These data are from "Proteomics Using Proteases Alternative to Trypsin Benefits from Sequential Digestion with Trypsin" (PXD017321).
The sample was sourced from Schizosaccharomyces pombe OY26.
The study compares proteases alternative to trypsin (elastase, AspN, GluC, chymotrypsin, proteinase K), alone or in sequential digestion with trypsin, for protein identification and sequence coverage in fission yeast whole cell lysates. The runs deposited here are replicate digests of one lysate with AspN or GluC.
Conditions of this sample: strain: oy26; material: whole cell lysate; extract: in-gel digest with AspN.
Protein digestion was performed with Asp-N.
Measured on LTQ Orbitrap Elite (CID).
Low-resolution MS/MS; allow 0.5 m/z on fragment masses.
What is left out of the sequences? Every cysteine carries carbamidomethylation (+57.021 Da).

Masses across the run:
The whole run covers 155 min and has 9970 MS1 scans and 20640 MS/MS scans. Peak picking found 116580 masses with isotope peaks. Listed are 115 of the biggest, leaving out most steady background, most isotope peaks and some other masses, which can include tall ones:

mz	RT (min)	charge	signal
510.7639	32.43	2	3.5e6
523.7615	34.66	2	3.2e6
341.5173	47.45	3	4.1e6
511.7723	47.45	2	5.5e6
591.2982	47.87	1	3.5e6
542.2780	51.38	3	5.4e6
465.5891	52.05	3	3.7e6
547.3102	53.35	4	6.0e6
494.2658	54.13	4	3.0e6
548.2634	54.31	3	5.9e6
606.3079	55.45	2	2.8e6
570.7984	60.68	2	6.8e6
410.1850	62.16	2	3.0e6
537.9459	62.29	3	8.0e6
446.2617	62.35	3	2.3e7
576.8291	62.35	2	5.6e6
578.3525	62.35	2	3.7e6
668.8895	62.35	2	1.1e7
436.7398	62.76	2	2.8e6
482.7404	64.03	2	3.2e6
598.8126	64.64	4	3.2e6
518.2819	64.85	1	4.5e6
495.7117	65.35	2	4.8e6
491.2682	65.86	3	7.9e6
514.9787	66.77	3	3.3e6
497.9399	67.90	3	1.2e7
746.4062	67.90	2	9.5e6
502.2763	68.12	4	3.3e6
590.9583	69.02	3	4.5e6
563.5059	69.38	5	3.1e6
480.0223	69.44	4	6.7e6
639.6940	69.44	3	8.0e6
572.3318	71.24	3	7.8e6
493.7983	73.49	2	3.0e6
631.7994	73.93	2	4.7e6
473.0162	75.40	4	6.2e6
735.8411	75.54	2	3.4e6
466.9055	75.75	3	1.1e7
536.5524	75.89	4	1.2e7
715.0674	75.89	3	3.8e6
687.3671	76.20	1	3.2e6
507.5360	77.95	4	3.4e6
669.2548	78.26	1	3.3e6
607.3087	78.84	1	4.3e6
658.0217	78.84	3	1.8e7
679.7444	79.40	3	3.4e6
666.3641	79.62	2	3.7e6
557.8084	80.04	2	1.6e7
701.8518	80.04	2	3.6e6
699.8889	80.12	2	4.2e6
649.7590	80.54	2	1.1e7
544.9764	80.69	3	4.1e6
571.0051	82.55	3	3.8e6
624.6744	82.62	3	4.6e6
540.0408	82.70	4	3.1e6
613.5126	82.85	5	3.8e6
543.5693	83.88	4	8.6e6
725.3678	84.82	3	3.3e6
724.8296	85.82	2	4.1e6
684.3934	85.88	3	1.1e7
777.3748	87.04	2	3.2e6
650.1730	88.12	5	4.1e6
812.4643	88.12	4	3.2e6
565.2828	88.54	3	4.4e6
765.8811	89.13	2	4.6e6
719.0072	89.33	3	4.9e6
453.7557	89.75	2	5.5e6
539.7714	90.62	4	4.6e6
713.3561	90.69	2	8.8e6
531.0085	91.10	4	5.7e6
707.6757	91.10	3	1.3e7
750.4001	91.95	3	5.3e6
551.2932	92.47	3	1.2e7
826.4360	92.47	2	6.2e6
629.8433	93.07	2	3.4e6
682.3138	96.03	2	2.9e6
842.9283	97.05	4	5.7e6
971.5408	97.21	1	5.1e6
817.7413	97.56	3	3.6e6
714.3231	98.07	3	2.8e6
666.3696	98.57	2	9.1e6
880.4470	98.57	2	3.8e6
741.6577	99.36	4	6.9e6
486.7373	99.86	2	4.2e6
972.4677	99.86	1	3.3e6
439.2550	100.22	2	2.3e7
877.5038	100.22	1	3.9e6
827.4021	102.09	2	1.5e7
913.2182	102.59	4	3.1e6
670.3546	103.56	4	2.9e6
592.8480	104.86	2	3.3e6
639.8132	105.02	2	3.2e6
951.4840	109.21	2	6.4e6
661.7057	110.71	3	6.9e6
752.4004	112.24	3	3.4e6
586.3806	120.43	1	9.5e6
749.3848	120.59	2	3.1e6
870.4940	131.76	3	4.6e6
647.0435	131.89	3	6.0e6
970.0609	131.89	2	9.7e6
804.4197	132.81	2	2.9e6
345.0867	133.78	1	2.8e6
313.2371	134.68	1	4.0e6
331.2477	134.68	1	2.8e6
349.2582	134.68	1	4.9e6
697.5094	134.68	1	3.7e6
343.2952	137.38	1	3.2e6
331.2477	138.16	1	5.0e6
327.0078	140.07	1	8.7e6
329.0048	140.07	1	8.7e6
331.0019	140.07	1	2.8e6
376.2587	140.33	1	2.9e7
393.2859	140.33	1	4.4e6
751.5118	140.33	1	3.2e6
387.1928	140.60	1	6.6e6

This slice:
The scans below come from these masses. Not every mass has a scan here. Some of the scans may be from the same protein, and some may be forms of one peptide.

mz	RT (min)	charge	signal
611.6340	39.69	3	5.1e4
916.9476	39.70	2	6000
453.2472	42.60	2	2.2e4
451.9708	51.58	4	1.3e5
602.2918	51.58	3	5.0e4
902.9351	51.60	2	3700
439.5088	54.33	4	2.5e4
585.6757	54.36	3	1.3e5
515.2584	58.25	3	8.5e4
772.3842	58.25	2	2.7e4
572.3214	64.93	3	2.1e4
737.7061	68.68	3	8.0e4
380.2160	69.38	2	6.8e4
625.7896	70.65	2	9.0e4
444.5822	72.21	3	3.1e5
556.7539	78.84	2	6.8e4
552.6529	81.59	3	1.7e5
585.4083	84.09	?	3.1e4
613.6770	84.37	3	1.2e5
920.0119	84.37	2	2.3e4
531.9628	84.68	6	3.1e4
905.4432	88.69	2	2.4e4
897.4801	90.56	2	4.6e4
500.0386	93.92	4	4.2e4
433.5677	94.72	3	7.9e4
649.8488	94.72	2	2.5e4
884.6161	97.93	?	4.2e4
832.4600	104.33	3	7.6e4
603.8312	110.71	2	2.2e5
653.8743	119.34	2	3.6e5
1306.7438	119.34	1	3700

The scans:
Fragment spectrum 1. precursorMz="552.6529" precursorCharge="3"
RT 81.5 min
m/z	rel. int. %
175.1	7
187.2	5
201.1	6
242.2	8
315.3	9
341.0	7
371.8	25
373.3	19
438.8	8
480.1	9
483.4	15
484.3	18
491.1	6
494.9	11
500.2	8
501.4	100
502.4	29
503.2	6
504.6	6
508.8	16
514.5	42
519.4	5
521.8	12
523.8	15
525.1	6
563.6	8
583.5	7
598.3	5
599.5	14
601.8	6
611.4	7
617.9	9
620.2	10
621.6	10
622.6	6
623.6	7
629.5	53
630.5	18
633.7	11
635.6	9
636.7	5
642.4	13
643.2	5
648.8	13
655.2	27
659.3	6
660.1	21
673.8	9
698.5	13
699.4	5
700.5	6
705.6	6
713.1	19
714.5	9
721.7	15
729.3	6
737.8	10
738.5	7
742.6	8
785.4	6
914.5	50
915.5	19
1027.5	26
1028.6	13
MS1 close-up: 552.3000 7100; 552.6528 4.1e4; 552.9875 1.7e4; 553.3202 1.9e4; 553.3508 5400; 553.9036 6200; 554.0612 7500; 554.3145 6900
Marked peaks: {"y1 +R": 175.1, "y3 +VV": 373.3, "y4 +Q": 501.4, "y5 +K": 629.5, "y5²⁺": 315.3, "y6 +I": 742.6, "y6²⁺": 371.8, "y8²⁺ +SE": 480.1, "y12²⁺": 721.7, "b4": 500.2, "b6 +VV": 698.5, "b7 +S": 785.4, "b8 +E": 914.5, "b9 +I": 1027.5, "b11²⁺ +KQ": 642.4, "b13³⁺ +VV": 494.9, "y4-H2O": 483.4, "y4-NH3": 484.3, "y5-H2O": 611.4, "b9²⁺ or y13³⁺": 514.5, "y4+i": 502.4, "y5+i": 630.5, "b6+i": 699.4, "b8+i": 915.5, "b9+i": 1028.6}
Call: DVERVVSEIKQVVR - secure

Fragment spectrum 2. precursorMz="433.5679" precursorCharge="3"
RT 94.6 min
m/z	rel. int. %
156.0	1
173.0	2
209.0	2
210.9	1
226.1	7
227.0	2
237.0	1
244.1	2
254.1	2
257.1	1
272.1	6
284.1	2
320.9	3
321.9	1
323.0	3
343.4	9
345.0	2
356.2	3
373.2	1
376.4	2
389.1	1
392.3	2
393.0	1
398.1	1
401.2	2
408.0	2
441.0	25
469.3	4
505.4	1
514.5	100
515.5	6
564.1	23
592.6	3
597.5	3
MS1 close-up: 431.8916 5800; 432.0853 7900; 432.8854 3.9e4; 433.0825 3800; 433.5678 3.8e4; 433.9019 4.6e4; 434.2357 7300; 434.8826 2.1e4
Marked peaks: {"y3 +VTH": 356.2, "y4 +L": 469.3, "y5 +K": 597.5, "y7²⁺ +PW": 441.0, "y8²⁺ +F": 514.5, "y9²⁺ +V": 564.1, "b2 +DG": 173.0, "b3 +V": 272.1, "b3-H2O": 254.1, "b4-H2O": 401.2, "a3": 244.1}
Call: DGVFPWKLVTH - secure

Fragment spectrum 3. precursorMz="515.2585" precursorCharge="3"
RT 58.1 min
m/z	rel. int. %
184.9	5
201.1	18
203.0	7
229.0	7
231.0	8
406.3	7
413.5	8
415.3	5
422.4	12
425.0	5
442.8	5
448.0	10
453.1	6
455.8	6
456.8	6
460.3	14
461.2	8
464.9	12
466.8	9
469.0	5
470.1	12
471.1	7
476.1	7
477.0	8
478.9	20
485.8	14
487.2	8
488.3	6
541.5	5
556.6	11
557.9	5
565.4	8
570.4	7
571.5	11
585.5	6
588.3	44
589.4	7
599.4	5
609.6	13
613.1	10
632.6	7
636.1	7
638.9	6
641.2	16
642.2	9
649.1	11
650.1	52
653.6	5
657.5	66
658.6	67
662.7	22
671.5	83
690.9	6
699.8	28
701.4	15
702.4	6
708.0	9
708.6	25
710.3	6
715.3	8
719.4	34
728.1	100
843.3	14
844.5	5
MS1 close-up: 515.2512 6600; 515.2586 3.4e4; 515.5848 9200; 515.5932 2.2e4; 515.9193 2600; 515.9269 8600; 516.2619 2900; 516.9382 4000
Marked peaks: {"y4": 460.3, "y5 +Q": 588.3, "y6 +I": 701.4, "y7²⁺ +Q": 415.3, "y12²⁺": 657.5, "b2 +DD": 231.0, "b7": 715.3, "b8 +Q": 843.3, "b8²⁺": 422.4, "b9²⁺ +I": 478.9, "b12²⁺ +QKE": 671.5, "b12³⁺": 448.0, "b13²⁺ +L": 728.1, "b13³⁺": 485.8, "y5-H2O": 570.4, "y5+i": 589.4, "y6+i": 702.4, "b8+i": 844.5}
Call: DDGKSPDQIQKELA - secure

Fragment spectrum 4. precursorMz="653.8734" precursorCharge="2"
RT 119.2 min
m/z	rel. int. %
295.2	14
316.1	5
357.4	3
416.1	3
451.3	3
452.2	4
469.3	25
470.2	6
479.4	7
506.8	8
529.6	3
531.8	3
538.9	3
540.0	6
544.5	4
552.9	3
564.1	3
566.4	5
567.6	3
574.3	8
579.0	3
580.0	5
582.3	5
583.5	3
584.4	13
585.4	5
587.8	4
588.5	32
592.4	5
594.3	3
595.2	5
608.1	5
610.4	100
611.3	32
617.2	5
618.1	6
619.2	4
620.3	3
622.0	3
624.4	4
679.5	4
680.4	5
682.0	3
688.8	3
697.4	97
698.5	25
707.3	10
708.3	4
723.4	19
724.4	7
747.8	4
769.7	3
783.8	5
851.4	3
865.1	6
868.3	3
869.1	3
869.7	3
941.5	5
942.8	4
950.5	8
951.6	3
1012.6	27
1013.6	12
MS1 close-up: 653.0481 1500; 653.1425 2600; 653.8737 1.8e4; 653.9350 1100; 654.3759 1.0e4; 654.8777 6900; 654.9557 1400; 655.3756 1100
Marked peaks: {"y2 +YL": 295.2, "y5 +PFA": 610.4, "y6 +I": 723.4, "y7 +Q": 851.4, "y8 +V": 950.5, "b5": 584.4, "b6 +I": 697.4, "b9 +PFA": 1012.6, "b10²⁺ +Y": 588.5, "y5-H2O": 592.4, "b5-H2O": 566.4, "b6-H2O": 679.5, "b6-NH3": 680.4, "b5+i": 585.4, "y5+i": 611.3, "b6+i": 698.5, "y6+i": 724.4, "y8+i": 951.6, "b9+i": 1013.6}
Call: DLKVQIPFAYL - secure

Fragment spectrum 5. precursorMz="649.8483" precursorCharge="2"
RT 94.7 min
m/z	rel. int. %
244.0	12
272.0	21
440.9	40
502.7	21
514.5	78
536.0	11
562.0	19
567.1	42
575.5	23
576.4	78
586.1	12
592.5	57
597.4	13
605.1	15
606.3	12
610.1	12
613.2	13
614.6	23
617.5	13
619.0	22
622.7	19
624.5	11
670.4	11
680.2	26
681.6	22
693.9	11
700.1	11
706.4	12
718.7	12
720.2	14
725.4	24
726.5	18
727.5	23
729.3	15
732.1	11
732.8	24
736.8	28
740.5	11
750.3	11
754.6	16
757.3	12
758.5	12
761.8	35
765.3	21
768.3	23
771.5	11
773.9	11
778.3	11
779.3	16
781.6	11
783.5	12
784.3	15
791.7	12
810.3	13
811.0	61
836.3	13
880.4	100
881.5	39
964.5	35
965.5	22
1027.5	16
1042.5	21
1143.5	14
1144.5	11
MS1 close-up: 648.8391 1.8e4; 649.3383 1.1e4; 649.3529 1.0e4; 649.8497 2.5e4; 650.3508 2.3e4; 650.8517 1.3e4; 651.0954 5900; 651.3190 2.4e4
The same neutral mass as scan 2, in a different charge state and at about the same time. Shared peaks include that scan's b3, y5, y7²⁺ and y8²⁺.
Marked peaks: {"y5": 597.4, "y6 +W": 783.5, "y7 +P": 880.4, "y7²⁺": 440.9, "y8 +F": 1027.5, "y8²⁺": 514.5, "y10²⁺ +GV": 592.5, "b3 +DGV": 272.0, "b9": 1042.5, "b10 +T": 1143.5, "a3": 244.0, "y7+i": 881.5, "b10+i": 1144.5}
Call: DGVFPWKLVTH - secure

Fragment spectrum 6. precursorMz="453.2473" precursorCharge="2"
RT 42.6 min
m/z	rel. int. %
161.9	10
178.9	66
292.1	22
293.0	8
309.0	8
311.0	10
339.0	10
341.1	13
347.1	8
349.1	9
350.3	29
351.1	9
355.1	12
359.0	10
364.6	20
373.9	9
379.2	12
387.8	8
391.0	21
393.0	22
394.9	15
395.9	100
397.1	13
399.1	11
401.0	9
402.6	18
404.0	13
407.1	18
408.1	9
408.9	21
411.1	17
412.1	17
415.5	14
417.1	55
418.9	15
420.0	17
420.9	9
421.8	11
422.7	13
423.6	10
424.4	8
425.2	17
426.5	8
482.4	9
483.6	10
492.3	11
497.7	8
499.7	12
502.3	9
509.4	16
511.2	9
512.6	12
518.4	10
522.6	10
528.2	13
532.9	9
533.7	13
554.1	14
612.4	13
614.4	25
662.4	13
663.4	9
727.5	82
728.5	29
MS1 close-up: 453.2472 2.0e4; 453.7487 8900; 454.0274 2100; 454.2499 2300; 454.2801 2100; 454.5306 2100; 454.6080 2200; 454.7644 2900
Marked peaks: {"y1 +C": 178.9, "y2 +L": 292.1, "y5 +RTI": 662.4, "y6²⁺ +K": 395.9, "b5": 614.4, "b6 +L": 727.5, "b6+i": 728.5}
Call: DKRTILC - uncertain

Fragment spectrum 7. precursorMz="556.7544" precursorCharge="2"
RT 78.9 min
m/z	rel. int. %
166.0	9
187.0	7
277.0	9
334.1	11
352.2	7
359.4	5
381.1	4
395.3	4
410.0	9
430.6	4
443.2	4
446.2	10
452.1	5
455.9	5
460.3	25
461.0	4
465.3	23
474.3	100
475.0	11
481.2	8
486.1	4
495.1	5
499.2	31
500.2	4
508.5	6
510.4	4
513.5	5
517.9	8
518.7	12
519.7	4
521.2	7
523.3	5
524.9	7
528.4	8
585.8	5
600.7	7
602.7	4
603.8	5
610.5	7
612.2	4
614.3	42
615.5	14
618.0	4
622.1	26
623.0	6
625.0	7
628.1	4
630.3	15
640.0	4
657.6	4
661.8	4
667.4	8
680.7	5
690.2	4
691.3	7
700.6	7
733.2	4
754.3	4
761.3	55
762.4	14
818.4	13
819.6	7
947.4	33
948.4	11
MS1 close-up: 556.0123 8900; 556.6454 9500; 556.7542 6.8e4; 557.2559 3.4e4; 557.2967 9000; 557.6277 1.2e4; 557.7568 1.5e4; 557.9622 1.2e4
Marked peaks: {"y1 +F": 166.0, "y3 +GE": 352.2, "y4 +F": 499.2, "y6 +PA": 667.4, "y7 +S": 754.3, "b4": 446.2, "b6 +PA": 614.3, "b7 +F": 761.3, "b8 +G": 818.4, "b9 +E": 947.4, "b9²⁺": 474.3, "y2-H2O": 277.0, "y3-H2O": 334.1, "y4-H2O": 481.2, "y4+i": 500.2, "b6+i": 615.5, "b7+i": 762.4, "b8+i": 819.6, "b9+i": 948.4}
Call: DSRSPAFGEF - secure

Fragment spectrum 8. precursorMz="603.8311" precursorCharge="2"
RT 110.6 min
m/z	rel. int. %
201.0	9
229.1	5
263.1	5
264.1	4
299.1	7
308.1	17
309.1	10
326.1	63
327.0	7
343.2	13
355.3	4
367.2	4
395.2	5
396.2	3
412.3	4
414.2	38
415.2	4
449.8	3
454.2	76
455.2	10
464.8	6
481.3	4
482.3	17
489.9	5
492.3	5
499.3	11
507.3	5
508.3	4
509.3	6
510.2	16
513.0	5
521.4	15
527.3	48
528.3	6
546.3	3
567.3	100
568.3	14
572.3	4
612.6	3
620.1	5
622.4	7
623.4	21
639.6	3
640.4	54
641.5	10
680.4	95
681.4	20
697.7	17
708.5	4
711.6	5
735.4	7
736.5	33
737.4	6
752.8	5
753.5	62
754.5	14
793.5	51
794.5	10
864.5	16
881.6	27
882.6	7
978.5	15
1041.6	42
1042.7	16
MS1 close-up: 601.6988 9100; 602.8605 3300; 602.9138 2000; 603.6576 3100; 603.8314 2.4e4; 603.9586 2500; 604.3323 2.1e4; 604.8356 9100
Marked peaks: {"y2 +CF": 326.1, "y3 +K": 454.2, "y4 +L": 567.3, "y5 +I": 680.4, "y6 +L": 793.5, "y7 +A": 864.5, "y8 +N": 978.5, "y8²⁺": 489.9, "y9²⁺ +L": 546.3, "b2 +DL": 229.1, "b3 +N": 343.2, "b4 +A": 414.2, "b5 +L": 527.3, "b6 +I": 640.4, "b7 +L": 753.5, "b8 +K": 881.6, "b9 +C": 1041.6, "b9²⁺": 521.4, "y2-H2O": 308.1, "b5-H2O": 509.3, "b5-NH3": 510.2, "b6-H2O": 622.4, "b6-NH3": 623.4, "b7-H2O": 735.4, "b7-NH3": 736.5, "a2": 201.0, "a5": 499.3, "b4+i": 415.2, "y3+i": 455.2, "b5+i": 528.3, "y4+i": 568.3, "b6+i": 641.5, "y5+i": 681.4, "b7-NH3+i": 737.4, "b7+i": 754.5, "y6+i": 794.5, "b8+i": 882.6, "b9+i": 1042.7}
Call: DLNALILKCF - secure

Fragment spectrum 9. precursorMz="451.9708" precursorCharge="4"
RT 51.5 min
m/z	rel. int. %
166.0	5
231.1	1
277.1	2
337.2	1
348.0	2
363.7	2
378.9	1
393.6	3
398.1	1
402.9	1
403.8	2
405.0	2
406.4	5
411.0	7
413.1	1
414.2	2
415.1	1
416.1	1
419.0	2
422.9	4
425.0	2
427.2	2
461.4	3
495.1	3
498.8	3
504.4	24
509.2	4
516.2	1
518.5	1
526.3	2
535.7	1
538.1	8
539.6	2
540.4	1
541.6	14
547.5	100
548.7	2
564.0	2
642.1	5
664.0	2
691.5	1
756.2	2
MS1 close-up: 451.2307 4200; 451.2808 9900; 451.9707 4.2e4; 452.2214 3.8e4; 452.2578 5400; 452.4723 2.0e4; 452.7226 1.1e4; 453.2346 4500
Marked peaks: {"y1 +F": 166.0, "b13³⁺": 504.4, "b14³⁺ +E": 547.5, "y2-H2O": 277.1, "a5": 538.1, "b14-H2O³⁺ or b14-NH3³⁺": 541.6}
Call: DAKNHEILHSHVEEF - secure

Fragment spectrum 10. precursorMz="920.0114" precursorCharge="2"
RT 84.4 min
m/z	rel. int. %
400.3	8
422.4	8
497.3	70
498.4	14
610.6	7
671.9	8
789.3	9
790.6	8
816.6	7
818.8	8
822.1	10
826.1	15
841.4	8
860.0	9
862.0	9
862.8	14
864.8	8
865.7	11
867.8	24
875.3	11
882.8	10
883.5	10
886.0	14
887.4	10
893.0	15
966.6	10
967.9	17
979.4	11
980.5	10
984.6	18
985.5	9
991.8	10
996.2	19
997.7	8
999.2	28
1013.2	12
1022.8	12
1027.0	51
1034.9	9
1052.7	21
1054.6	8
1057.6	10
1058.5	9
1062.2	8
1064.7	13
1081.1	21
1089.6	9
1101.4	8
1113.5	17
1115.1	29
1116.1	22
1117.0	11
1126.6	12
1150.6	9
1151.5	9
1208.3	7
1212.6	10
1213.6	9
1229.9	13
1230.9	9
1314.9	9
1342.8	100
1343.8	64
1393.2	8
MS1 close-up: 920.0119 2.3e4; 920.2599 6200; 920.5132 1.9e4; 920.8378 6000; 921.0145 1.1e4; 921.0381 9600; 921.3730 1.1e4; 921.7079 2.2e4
Marked peaks: {"y4": 400.3, "y5 +P": 497.3, "y6 +L": 610.6, "y11": 1126.6, "y12 +S": 1213.6, "y16²⁺": 862.8, "b4": 498.4, "b11": 1229.9, "b12 +L": 1342.8, "y10-NH3": 1052.7, "b15-H2O²⁺": 816.6, "b11+i": 1230.9, "b12+i": 1343.8}
Call: DILRKSGCSVILPPING - secure

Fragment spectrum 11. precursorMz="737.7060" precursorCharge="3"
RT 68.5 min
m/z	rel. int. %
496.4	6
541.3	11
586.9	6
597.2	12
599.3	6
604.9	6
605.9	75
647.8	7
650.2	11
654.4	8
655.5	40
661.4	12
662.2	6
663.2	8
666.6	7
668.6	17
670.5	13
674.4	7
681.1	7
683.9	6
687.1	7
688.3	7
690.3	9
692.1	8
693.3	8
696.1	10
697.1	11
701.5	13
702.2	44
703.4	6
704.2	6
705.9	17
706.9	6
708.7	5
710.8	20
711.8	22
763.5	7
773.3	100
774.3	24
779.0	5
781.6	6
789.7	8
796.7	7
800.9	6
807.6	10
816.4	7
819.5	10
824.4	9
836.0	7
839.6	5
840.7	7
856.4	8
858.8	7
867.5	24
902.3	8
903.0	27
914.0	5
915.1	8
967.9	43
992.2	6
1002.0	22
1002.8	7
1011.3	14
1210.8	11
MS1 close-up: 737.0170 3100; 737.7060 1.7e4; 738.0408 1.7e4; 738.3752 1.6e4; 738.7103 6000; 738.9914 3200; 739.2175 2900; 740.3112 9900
Marked peaks: {"y8": 773.3, "y18²⁺": 992.2, "b7": 840.7, "b10 +KEL": 1210.8, "b10²⁺": 605.9, "b11²⁺ +V": 655.5, "b15²⁺": 867.5, "b16²⁺ +A": 903.0, "b17²⁺ +E": 967.9, "b18²⁺ +S": 1011.3, "y8+i": 774.3}
Call: DLPKQEEKELVEPPTAESTA - secure

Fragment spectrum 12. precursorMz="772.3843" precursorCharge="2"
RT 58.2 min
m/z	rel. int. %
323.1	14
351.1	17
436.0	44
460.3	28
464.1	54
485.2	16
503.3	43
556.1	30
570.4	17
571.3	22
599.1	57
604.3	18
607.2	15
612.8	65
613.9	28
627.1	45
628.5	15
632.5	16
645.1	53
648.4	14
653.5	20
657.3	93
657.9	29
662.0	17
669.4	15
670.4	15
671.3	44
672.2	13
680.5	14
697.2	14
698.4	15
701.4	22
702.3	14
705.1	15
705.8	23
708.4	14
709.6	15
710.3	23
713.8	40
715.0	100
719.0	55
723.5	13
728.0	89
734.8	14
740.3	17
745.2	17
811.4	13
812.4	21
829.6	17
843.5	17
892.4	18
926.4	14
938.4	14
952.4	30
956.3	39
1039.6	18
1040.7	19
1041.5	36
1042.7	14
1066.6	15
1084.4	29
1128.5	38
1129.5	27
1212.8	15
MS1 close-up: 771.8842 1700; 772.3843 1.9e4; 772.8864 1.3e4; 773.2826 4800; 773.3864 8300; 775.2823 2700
The same neutral mass as scan 3, in a different charge state and at about the same time. Recurring here: that scan's b12²⁺, b13²⁺, y4, y6 and y12²⁺.
Marked peaks: {"y4": 460.3, "y6 +IQ": 701.4, "y9 +PDQ": 1041.5, "y10 +S": 1128.5, "y12²⁺ +GK": 657.3, "y13²⁺ +D": 715.0, "b5": 503.3, "b9": 956.3, "b10 +Q": 1084.4, "b12²⁺ +KE": 671.3, "b13²⁺ +L": 728.0, "y5-NH3": 571.3, "y7-H2O": 811.4, "y7-NH3": 812.4, "y8-H2O": 926.4, "b5-H2O": 485.2, "b7-H2O": 697.2, "b9-H2O": 938.4, "y9+i": 1042.7, "y10+i": 1129.5}
Call: DDGKSPDQIQKELA - secure

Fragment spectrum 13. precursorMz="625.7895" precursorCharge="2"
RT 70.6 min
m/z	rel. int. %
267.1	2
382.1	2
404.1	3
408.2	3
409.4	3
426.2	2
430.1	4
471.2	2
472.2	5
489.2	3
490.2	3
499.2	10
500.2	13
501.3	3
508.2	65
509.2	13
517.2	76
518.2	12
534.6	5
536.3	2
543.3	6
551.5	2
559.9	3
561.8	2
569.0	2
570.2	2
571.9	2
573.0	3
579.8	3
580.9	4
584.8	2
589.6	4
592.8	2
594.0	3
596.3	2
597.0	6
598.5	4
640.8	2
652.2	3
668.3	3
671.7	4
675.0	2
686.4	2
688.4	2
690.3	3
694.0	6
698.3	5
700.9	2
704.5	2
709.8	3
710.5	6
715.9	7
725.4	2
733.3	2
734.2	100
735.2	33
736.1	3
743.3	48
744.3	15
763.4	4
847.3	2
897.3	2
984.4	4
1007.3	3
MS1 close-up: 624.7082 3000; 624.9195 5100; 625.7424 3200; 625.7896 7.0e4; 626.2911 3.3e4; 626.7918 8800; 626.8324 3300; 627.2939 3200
Marked peaks: {"y2 +TF": 267.1, "y5 +PGS": 508.2, "y7 +PE": 734.2, "y8 +I": 847.3, "b3 +DKC": 404.1, "b4 +I": 517.2, "b6 +PE": 743.3, "b8 +PG": 897.3, "b9 +S": 984.4, "y5-H2O": 490.2, "b4-H2O": 499.2, "b4-NH3": 500.2, "b5-H2O": 596.3, "b6-H2O": 725.4, "a4": 489.2, "b4-NH3+i": 501.3, "y5+i": 509.2, "b4+i": 518.2, "y7+i": 735.2, "b6+i": 744.3}
Call: DKCIPEPGSTF - secure

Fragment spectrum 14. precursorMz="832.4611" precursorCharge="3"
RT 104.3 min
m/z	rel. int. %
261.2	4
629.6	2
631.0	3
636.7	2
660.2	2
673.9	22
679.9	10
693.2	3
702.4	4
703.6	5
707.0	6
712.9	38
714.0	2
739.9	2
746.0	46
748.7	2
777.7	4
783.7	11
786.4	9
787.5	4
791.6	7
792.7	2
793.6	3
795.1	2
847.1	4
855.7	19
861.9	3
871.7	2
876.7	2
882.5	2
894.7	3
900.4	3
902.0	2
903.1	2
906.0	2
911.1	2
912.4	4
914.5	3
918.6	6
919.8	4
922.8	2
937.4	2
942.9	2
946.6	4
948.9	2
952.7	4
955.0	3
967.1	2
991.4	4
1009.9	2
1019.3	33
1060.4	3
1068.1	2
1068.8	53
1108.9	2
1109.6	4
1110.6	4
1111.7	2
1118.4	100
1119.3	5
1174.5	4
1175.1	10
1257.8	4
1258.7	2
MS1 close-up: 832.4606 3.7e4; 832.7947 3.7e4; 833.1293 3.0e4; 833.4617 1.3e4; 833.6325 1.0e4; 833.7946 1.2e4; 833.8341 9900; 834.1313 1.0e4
Marked peaks: {"y2 +LE": 261.2, "y7": 786.4, "y8 +Q": 914.5, "b6": 702.4, "b8 +DT": 918.6, "b11 +PEI": 1257.8, "b11²⁺": 629.6, "b14²⁺ +KPV": 791.6, "b15²⁺ +Q": 855.7, "b18²⁺ +PTE": 1019.3, "b18³⁺": 679.9, "b19²⁺ +V": 1068.8, "b19³⁺": 712.9, "b20²⁺ +V": 1118.4, "b20³⁺": 746.0, "b21²⁺ +L": 1175.1, "b21³⁺": 783.7, "b18-H2O³⁺": 673.9, "y7+i": 787.5, "b11+i": 1258.7}
Call: DLKVFVDTPEIKPVQPTEVVLE - secure

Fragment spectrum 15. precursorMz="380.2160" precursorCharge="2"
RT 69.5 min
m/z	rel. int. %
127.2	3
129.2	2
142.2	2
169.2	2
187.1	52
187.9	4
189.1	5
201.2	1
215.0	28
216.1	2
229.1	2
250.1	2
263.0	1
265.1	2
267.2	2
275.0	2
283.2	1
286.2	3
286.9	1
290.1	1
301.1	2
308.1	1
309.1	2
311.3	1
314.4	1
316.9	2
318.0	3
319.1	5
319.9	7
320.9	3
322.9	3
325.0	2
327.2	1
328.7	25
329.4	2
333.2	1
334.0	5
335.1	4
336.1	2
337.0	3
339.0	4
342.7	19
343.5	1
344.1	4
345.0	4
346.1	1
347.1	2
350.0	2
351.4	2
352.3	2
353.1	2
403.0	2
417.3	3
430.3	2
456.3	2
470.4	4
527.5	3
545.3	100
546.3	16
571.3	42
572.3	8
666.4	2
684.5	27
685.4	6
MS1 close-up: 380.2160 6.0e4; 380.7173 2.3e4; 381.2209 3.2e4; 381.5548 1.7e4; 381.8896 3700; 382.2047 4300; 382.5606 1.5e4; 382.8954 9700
Marked peaks: {"y2 +IG": 189.1, "y4 +ID": 417.3, "y5 +K": 545.3, "b2 +DV": 215.0, "b4 +KI": 456.3, "b5 +D": 571.3, "b6 +I": 684.5, "b6²⁺": 342.7, "b3-H2O": 325.0, "b6-H2O": 666.4, "a2": 187.1, "y5+i": 546.3, "b5+i": 572.3, "b6+i": 685.4}
Call: DVKIDIG - secure

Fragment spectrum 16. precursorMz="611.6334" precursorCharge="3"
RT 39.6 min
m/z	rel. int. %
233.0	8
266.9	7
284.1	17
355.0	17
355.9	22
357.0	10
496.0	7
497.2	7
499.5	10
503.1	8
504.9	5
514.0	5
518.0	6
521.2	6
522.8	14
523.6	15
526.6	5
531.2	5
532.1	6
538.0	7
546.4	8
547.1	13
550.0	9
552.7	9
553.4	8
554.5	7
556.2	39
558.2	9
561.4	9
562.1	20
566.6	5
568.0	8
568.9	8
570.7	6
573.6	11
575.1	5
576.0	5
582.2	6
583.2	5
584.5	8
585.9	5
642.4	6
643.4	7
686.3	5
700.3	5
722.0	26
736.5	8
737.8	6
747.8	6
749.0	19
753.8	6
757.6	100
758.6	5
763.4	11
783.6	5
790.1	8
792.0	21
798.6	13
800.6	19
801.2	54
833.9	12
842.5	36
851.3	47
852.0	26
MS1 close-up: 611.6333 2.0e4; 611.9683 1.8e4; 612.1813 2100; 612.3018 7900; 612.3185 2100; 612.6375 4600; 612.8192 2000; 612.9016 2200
Marked peaks: {"y2 +TL": 233.0, "y16³⁺": 573.6, "b5": 558.2, "b10²⁺": 585.9, "b12²⁺ +NS": 686.3, "b13²⁺ +A": 722.0, "b14²⁺ +A": 757.6, "b15²⁺ +S": 801.2, "b16²⁺ +T": 851.3, "b3-H2O": 284.1, "b15-H2O²⁺": 792.0, "b16-H2O²⁺": 842.5}
Call: DDAKKPEKEENSAASTL - secure

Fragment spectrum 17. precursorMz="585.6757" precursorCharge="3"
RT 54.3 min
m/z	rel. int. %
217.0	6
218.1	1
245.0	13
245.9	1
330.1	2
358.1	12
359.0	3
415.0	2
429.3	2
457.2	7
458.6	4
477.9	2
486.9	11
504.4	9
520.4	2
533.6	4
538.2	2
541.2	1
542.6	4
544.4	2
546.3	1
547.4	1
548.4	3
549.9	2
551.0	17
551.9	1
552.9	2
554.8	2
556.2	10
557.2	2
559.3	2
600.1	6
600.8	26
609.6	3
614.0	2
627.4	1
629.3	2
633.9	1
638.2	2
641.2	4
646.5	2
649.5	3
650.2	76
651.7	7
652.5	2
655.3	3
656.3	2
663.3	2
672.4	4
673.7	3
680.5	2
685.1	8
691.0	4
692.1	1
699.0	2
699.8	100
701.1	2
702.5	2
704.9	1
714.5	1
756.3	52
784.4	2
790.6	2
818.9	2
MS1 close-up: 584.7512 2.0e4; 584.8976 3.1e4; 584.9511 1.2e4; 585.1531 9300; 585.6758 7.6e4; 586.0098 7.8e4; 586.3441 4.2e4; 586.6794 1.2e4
Marked peaks: {"y7": 672.4, "y10²⁺ +GSR": 486.9, "y11²⁺ +Q": 551.0, "y12²⁺ +V": 600.8, "y13²⁺ +V": 650.2, "y14²⁺ +V": 699.8, "y15²⁺ +I": 756.3, "y15³⁺": 504.4, "b2 +DE": 245.0, "b3 +I": 358.1, "b4 +V": 457.2, "b5 +V": 556.2, "a2": 217.0, "b3+i": 359.0, "b5+i": 557.2}
Call: DEIVVVQGSRAGVVKAK - secure

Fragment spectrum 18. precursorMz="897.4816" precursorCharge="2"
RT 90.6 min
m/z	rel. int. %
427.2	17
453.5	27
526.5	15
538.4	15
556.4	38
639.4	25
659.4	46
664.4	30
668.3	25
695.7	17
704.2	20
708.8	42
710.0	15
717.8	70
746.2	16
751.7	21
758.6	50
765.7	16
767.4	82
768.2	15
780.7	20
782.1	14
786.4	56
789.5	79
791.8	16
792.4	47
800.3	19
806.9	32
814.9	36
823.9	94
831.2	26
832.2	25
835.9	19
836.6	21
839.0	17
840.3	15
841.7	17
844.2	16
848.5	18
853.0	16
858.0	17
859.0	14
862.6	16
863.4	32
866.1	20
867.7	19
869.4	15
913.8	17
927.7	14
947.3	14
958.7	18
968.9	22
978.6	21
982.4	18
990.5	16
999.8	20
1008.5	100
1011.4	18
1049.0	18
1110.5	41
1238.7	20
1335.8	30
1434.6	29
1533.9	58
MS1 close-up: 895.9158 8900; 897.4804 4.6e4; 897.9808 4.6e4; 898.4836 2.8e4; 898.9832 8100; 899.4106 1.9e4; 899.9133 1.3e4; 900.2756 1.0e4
Against scan 14, this peptide measures about 701.41 Da lighter. Recurring here: scan 14's y7. Moved by the same mass, divided by the ion's charge: scan 14's b11 to 556.4 (b5 here), b19²⁺ to 717.8 (b13²⁺ here), b20²⁺ to 767.4 (b14²⁺ here), b21²⁺ to 823.9 (b15²⁺ here).
Marked peaks: {"y7": 786.4, "y10 +PVQ": 1110.5, "y11 +K": 1238.7, "y14²⁺ +PEI": 789.5, "y15²⁺ +T": 840.3, "b5": 556.4, "b9": 1008.5, "b12 +PTE": 1335.8, "b13 +V": 1434.6, "b13²⁺": 717.8, "b14 +V": 1533.9, "b14²⁺": 767.4, "b15²⁺ +L": 823.9, "b5-H2O": 538.4, "b8-H2O": 862.6, "b9-H2O": 990.5}
Call: DTPEIKPVQPTEVVLE - secure

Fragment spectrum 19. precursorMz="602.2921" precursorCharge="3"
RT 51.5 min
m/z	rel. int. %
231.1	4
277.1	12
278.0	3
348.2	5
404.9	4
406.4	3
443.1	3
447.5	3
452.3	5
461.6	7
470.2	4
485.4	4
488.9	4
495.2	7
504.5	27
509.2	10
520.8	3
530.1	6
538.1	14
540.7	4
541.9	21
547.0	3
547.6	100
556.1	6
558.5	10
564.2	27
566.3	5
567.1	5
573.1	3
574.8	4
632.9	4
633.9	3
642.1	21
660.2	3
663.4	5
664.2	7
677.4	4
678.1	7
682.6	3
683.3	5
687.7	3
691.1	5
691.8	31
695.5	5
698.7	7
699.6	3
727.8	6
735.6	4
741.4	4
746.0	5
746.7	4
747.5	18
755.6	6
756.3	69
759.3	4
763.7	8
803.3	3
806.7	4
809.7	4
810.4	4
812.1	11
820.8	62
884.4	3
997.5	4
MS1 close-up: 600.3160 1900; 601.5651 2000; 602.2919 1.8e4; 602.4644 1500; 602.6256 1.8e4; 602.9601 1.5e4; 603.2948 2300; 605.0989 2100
Marked peaks: {"y5": 660.2, "y7 +HS": 884.4, "y8 +L": 997.5, "y12²⁺": 746.0, "b5": 566.3, "b11²⁺": 642.1, "b12²⁺ +V": 691.8, "b13²⁺ +E": 756.3, "b13³⁺": 504.5, "b14²⁺ +E": 820.8, "b14³⁺": 547.6, "y2-H2O": 277.1, "a5": 538.1, "y14³⁺ or b10-H2O²⁺": 564.2}
Call: DAKNHEILHSHVEEF - secure

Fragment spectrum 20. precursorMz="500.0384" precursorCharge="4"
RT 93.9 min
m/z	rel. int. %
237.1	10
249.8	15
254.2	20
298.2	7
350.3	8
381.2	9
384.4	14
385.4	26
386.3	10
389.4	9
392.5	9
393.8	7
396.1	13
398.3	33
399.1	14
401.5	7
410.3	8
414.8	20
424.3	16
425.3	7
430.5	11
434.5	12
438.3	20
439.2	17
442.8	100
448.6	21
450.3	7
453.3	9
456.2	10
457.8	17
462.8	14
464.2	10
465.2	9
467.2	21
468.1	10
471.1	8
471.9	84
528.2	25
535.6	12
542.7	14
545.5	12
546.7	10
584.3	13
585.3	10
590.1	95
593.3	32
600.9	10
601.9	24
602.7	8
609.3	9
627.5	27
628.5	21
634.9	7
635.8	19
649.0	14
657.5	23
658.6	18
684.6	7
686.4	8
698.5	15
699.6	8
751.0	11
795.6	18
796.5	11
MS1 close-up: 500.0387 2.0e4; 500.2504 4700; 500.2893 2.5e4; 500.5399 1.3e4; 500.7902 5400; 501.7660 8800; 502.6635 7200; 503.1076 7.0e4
Marked peaks: {"y3 +RLL": 401.5, "y5 +EP": 627.5, "y6 +A": 698.5, "y7 +P": 795.6, "y7²⁺": 398.3, "y11²⁺": 649.0, "y14³⁺ +WKR": 590.1, "b9²⁺": 601.9, "b9-H2O²⁺ or b9-NH3²⁺": 593.3, "y6+i": 699.6}
Call: DDWKRIFKLPAEPRLL - secure

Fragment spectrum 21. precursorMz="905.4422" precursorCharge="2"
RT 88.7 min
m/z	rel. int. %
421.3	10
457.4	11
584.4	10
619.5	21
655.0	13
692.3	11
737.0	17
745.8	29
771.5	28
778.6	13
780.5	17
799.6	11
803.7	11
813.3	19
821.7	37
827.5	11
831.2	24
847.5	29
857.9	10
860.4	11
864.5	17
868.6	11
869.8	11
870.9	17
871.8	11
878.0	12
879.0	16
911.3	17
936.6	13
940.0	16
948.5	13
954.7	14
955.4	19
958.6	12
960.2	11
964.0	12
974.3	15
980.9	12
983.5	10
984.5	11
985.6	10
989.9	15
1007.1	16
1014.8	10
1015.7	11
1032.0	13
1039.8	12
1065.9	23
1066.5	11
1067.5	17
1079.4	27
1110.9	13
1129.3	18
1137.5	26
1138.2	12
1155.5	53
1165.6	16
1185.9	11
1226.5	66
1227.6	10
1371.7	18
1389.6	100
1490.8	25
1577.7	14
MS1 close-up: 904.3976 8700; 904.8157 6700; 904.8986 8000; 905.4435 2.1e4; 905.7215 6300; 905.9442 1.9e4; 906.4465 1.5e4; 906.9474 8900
Marked peaks: {"y4": 421.3, "y9": 983.5, "b7": 955.4, "b9 +SI": 1155.5, "b10 +A": 1226.5, "b11 +Y": 1389.6, "b12 +T": 1490.8, "b13 +S": 1577.7, "b9-H2O": 1137.5, "b10+i": 1227.6}
Call: ELYEYEKSIAYTSTI - secure

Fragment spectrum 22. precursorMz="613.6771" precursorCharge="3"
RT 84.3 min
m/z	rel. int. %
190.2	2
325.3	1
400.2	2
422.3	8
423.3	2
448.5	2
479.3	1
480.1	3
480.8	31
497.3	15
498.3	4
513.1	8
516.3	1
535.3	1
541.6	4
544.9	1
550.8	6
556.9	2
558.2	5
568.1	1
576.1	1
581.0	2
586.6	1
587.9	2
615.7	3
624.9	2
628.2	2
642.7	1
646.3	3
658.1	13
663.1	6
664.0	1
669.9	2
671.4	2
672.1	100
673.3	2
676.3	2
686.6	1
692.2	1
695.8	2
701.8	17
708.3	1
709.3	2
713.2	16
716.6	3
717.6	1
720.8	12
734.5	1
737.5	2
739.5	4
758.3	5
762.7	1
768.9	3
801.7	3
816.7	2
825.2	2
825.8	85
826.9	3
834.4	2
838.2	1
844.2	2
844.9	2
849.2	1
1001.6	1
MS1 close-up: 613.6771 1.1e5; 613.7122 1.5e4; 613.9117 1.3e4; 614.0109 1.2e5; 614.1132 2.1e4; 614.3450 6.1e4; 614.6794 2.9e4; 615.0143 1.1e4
Marked peaks: {"y2 +NG": 190.2, "y5 +PPI": 497.3, "b6": 713.2, "b12²⁺": 672.1, "b13²⁺ +P": 720.8, "b13³⁺": 480.8, "b14²⁺ +P": 768.9, "b15²⁺ +I": 825.8}
Call: DILRKSGCSVILPPING - probable

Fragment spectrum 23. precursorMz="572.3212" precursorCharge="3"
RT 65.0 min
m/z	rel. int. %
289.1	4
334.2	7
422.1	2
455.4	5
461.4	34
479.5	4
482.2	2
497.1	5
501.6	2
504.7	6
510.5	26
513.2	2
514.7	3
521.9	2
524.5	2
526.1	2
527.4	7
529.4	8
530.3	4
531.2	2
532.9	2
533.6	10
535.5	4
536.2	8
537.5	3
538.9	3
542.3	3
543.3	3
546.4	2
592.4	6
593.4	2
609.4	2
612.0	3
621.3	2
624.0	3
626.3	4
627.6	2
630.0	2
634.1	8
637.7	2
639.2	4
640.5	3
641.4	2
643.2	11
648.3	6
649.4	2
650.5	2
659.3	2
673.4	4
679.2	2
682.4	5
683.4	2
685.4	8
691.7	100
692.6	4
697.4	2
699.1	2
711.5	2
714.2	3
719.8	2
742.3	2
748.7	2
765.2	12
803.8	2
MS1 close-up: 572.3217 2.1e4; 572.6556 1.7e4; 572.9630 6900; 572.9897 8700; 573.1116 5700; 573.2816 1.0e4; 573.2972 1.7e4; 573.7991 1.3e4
Marked peaks: {"y11²⁺": 592.4, "y12²⁺ +T": 643.2, "y13²⁺ +P": 691.7, "y13³⁺": 461.4, "y14²⁺ +F": 765.2, "y14³⁺": 510.5, "b3 +DAF": 334.2}
Call: DAFPTLLSKTGPSKPR - secure

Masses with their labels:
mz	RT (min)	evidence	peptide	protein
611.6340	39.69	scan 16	DDAKKPEKEENSAASTL	vgl1
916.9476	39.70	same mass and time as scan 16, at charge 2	DDAKKPEKEENSAASTL	vgl1
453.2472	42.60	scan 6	DKRTILC (uncertain)	spp27, if the peptide is right
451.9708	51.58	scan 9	DAKNHEILHSHVEEF	vgl1
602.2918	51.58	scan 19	DAKNHEILHSHVEEF	vgl1
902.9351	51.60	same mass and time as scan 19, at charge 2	DAKNHEILHSHVEEF	vgl1
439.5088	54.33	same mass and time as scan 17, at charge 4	DEIVVVQGSRAGVVKAK	vgl1
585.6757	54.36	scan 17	DEIVVVQGSRAGVVKAK	vgl1
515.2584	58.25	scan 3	DDGKSPDQIQKELA	vgl1
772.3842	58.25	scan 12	DDGKSPDQIQKELA	vgl1
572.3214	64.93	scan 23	DAFPTLLSKTGPSKPR	vgl1
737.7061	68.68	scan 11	DLPKQEEKELVEPPTAESTA	spp27
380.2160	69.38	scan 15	DVKIDIG	vgl1
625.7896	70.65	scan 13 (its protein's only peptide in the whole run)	DKCIPEPGSTF	tim13 (rests on one peptide)
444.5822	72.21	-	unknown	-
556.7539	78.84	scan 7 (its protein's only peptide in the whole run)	DSRSPAFGEF	met9 (rests on one peptide)
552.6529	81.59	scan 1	DVERVVSEIKQVVR	vgl1
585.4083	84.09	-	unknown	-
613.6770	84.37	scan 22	DILRKSGCSVILPPING	vgl1
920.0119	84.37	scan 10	DILRKSGCSVILPPING	vgl1
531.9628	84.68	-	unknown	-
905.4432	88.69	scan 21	ELYEYEKSIAYTSTI	vgl1
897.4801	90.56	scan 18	DTPEIKPVQPTEVVLE	vgl1
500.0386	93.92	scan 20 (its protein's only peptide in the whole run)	DDWKRIFKLPAEPRLL	eif3h (rests on one peptide)
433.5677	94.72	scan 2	DGVFPWKLVTH	vgl1
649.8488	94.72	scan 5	DGVFPWKLVTH	vgl1
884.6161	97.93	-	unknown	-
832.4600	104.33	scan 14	DLKVFVDTPEIKPVQPTEVVLE	vgl1
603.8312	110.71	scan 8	DLNALILKCF	spp27
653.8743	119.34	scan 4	DLKVQIPFAYL	vgl1
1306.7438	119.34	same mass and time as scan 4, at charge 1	DLKVQIPFAYL	vgl1

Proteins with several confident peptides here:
- Scans 1, 2, 3, 4, 5, 9, 10, 12, 14, 15, 16, 17, 18, 19, 21, 22 and 23: 13 peptides of Vigilin 1 (vgl1, O59810). These scans cover residues 97-112, 284-300, 370-380, 441-457, 629-642, 718-746, 885-899, 925-931, 1148-1169, 1173-1183 and 1261-1277 of its 1291 residues.
- Scans 8 and 11: 2 peptides of Upstream activation factor subunit spp27 (spp27, O74503). These scans cover residues 43-52 and 214-233 of its 233 residues. Scan 6 may belong here too.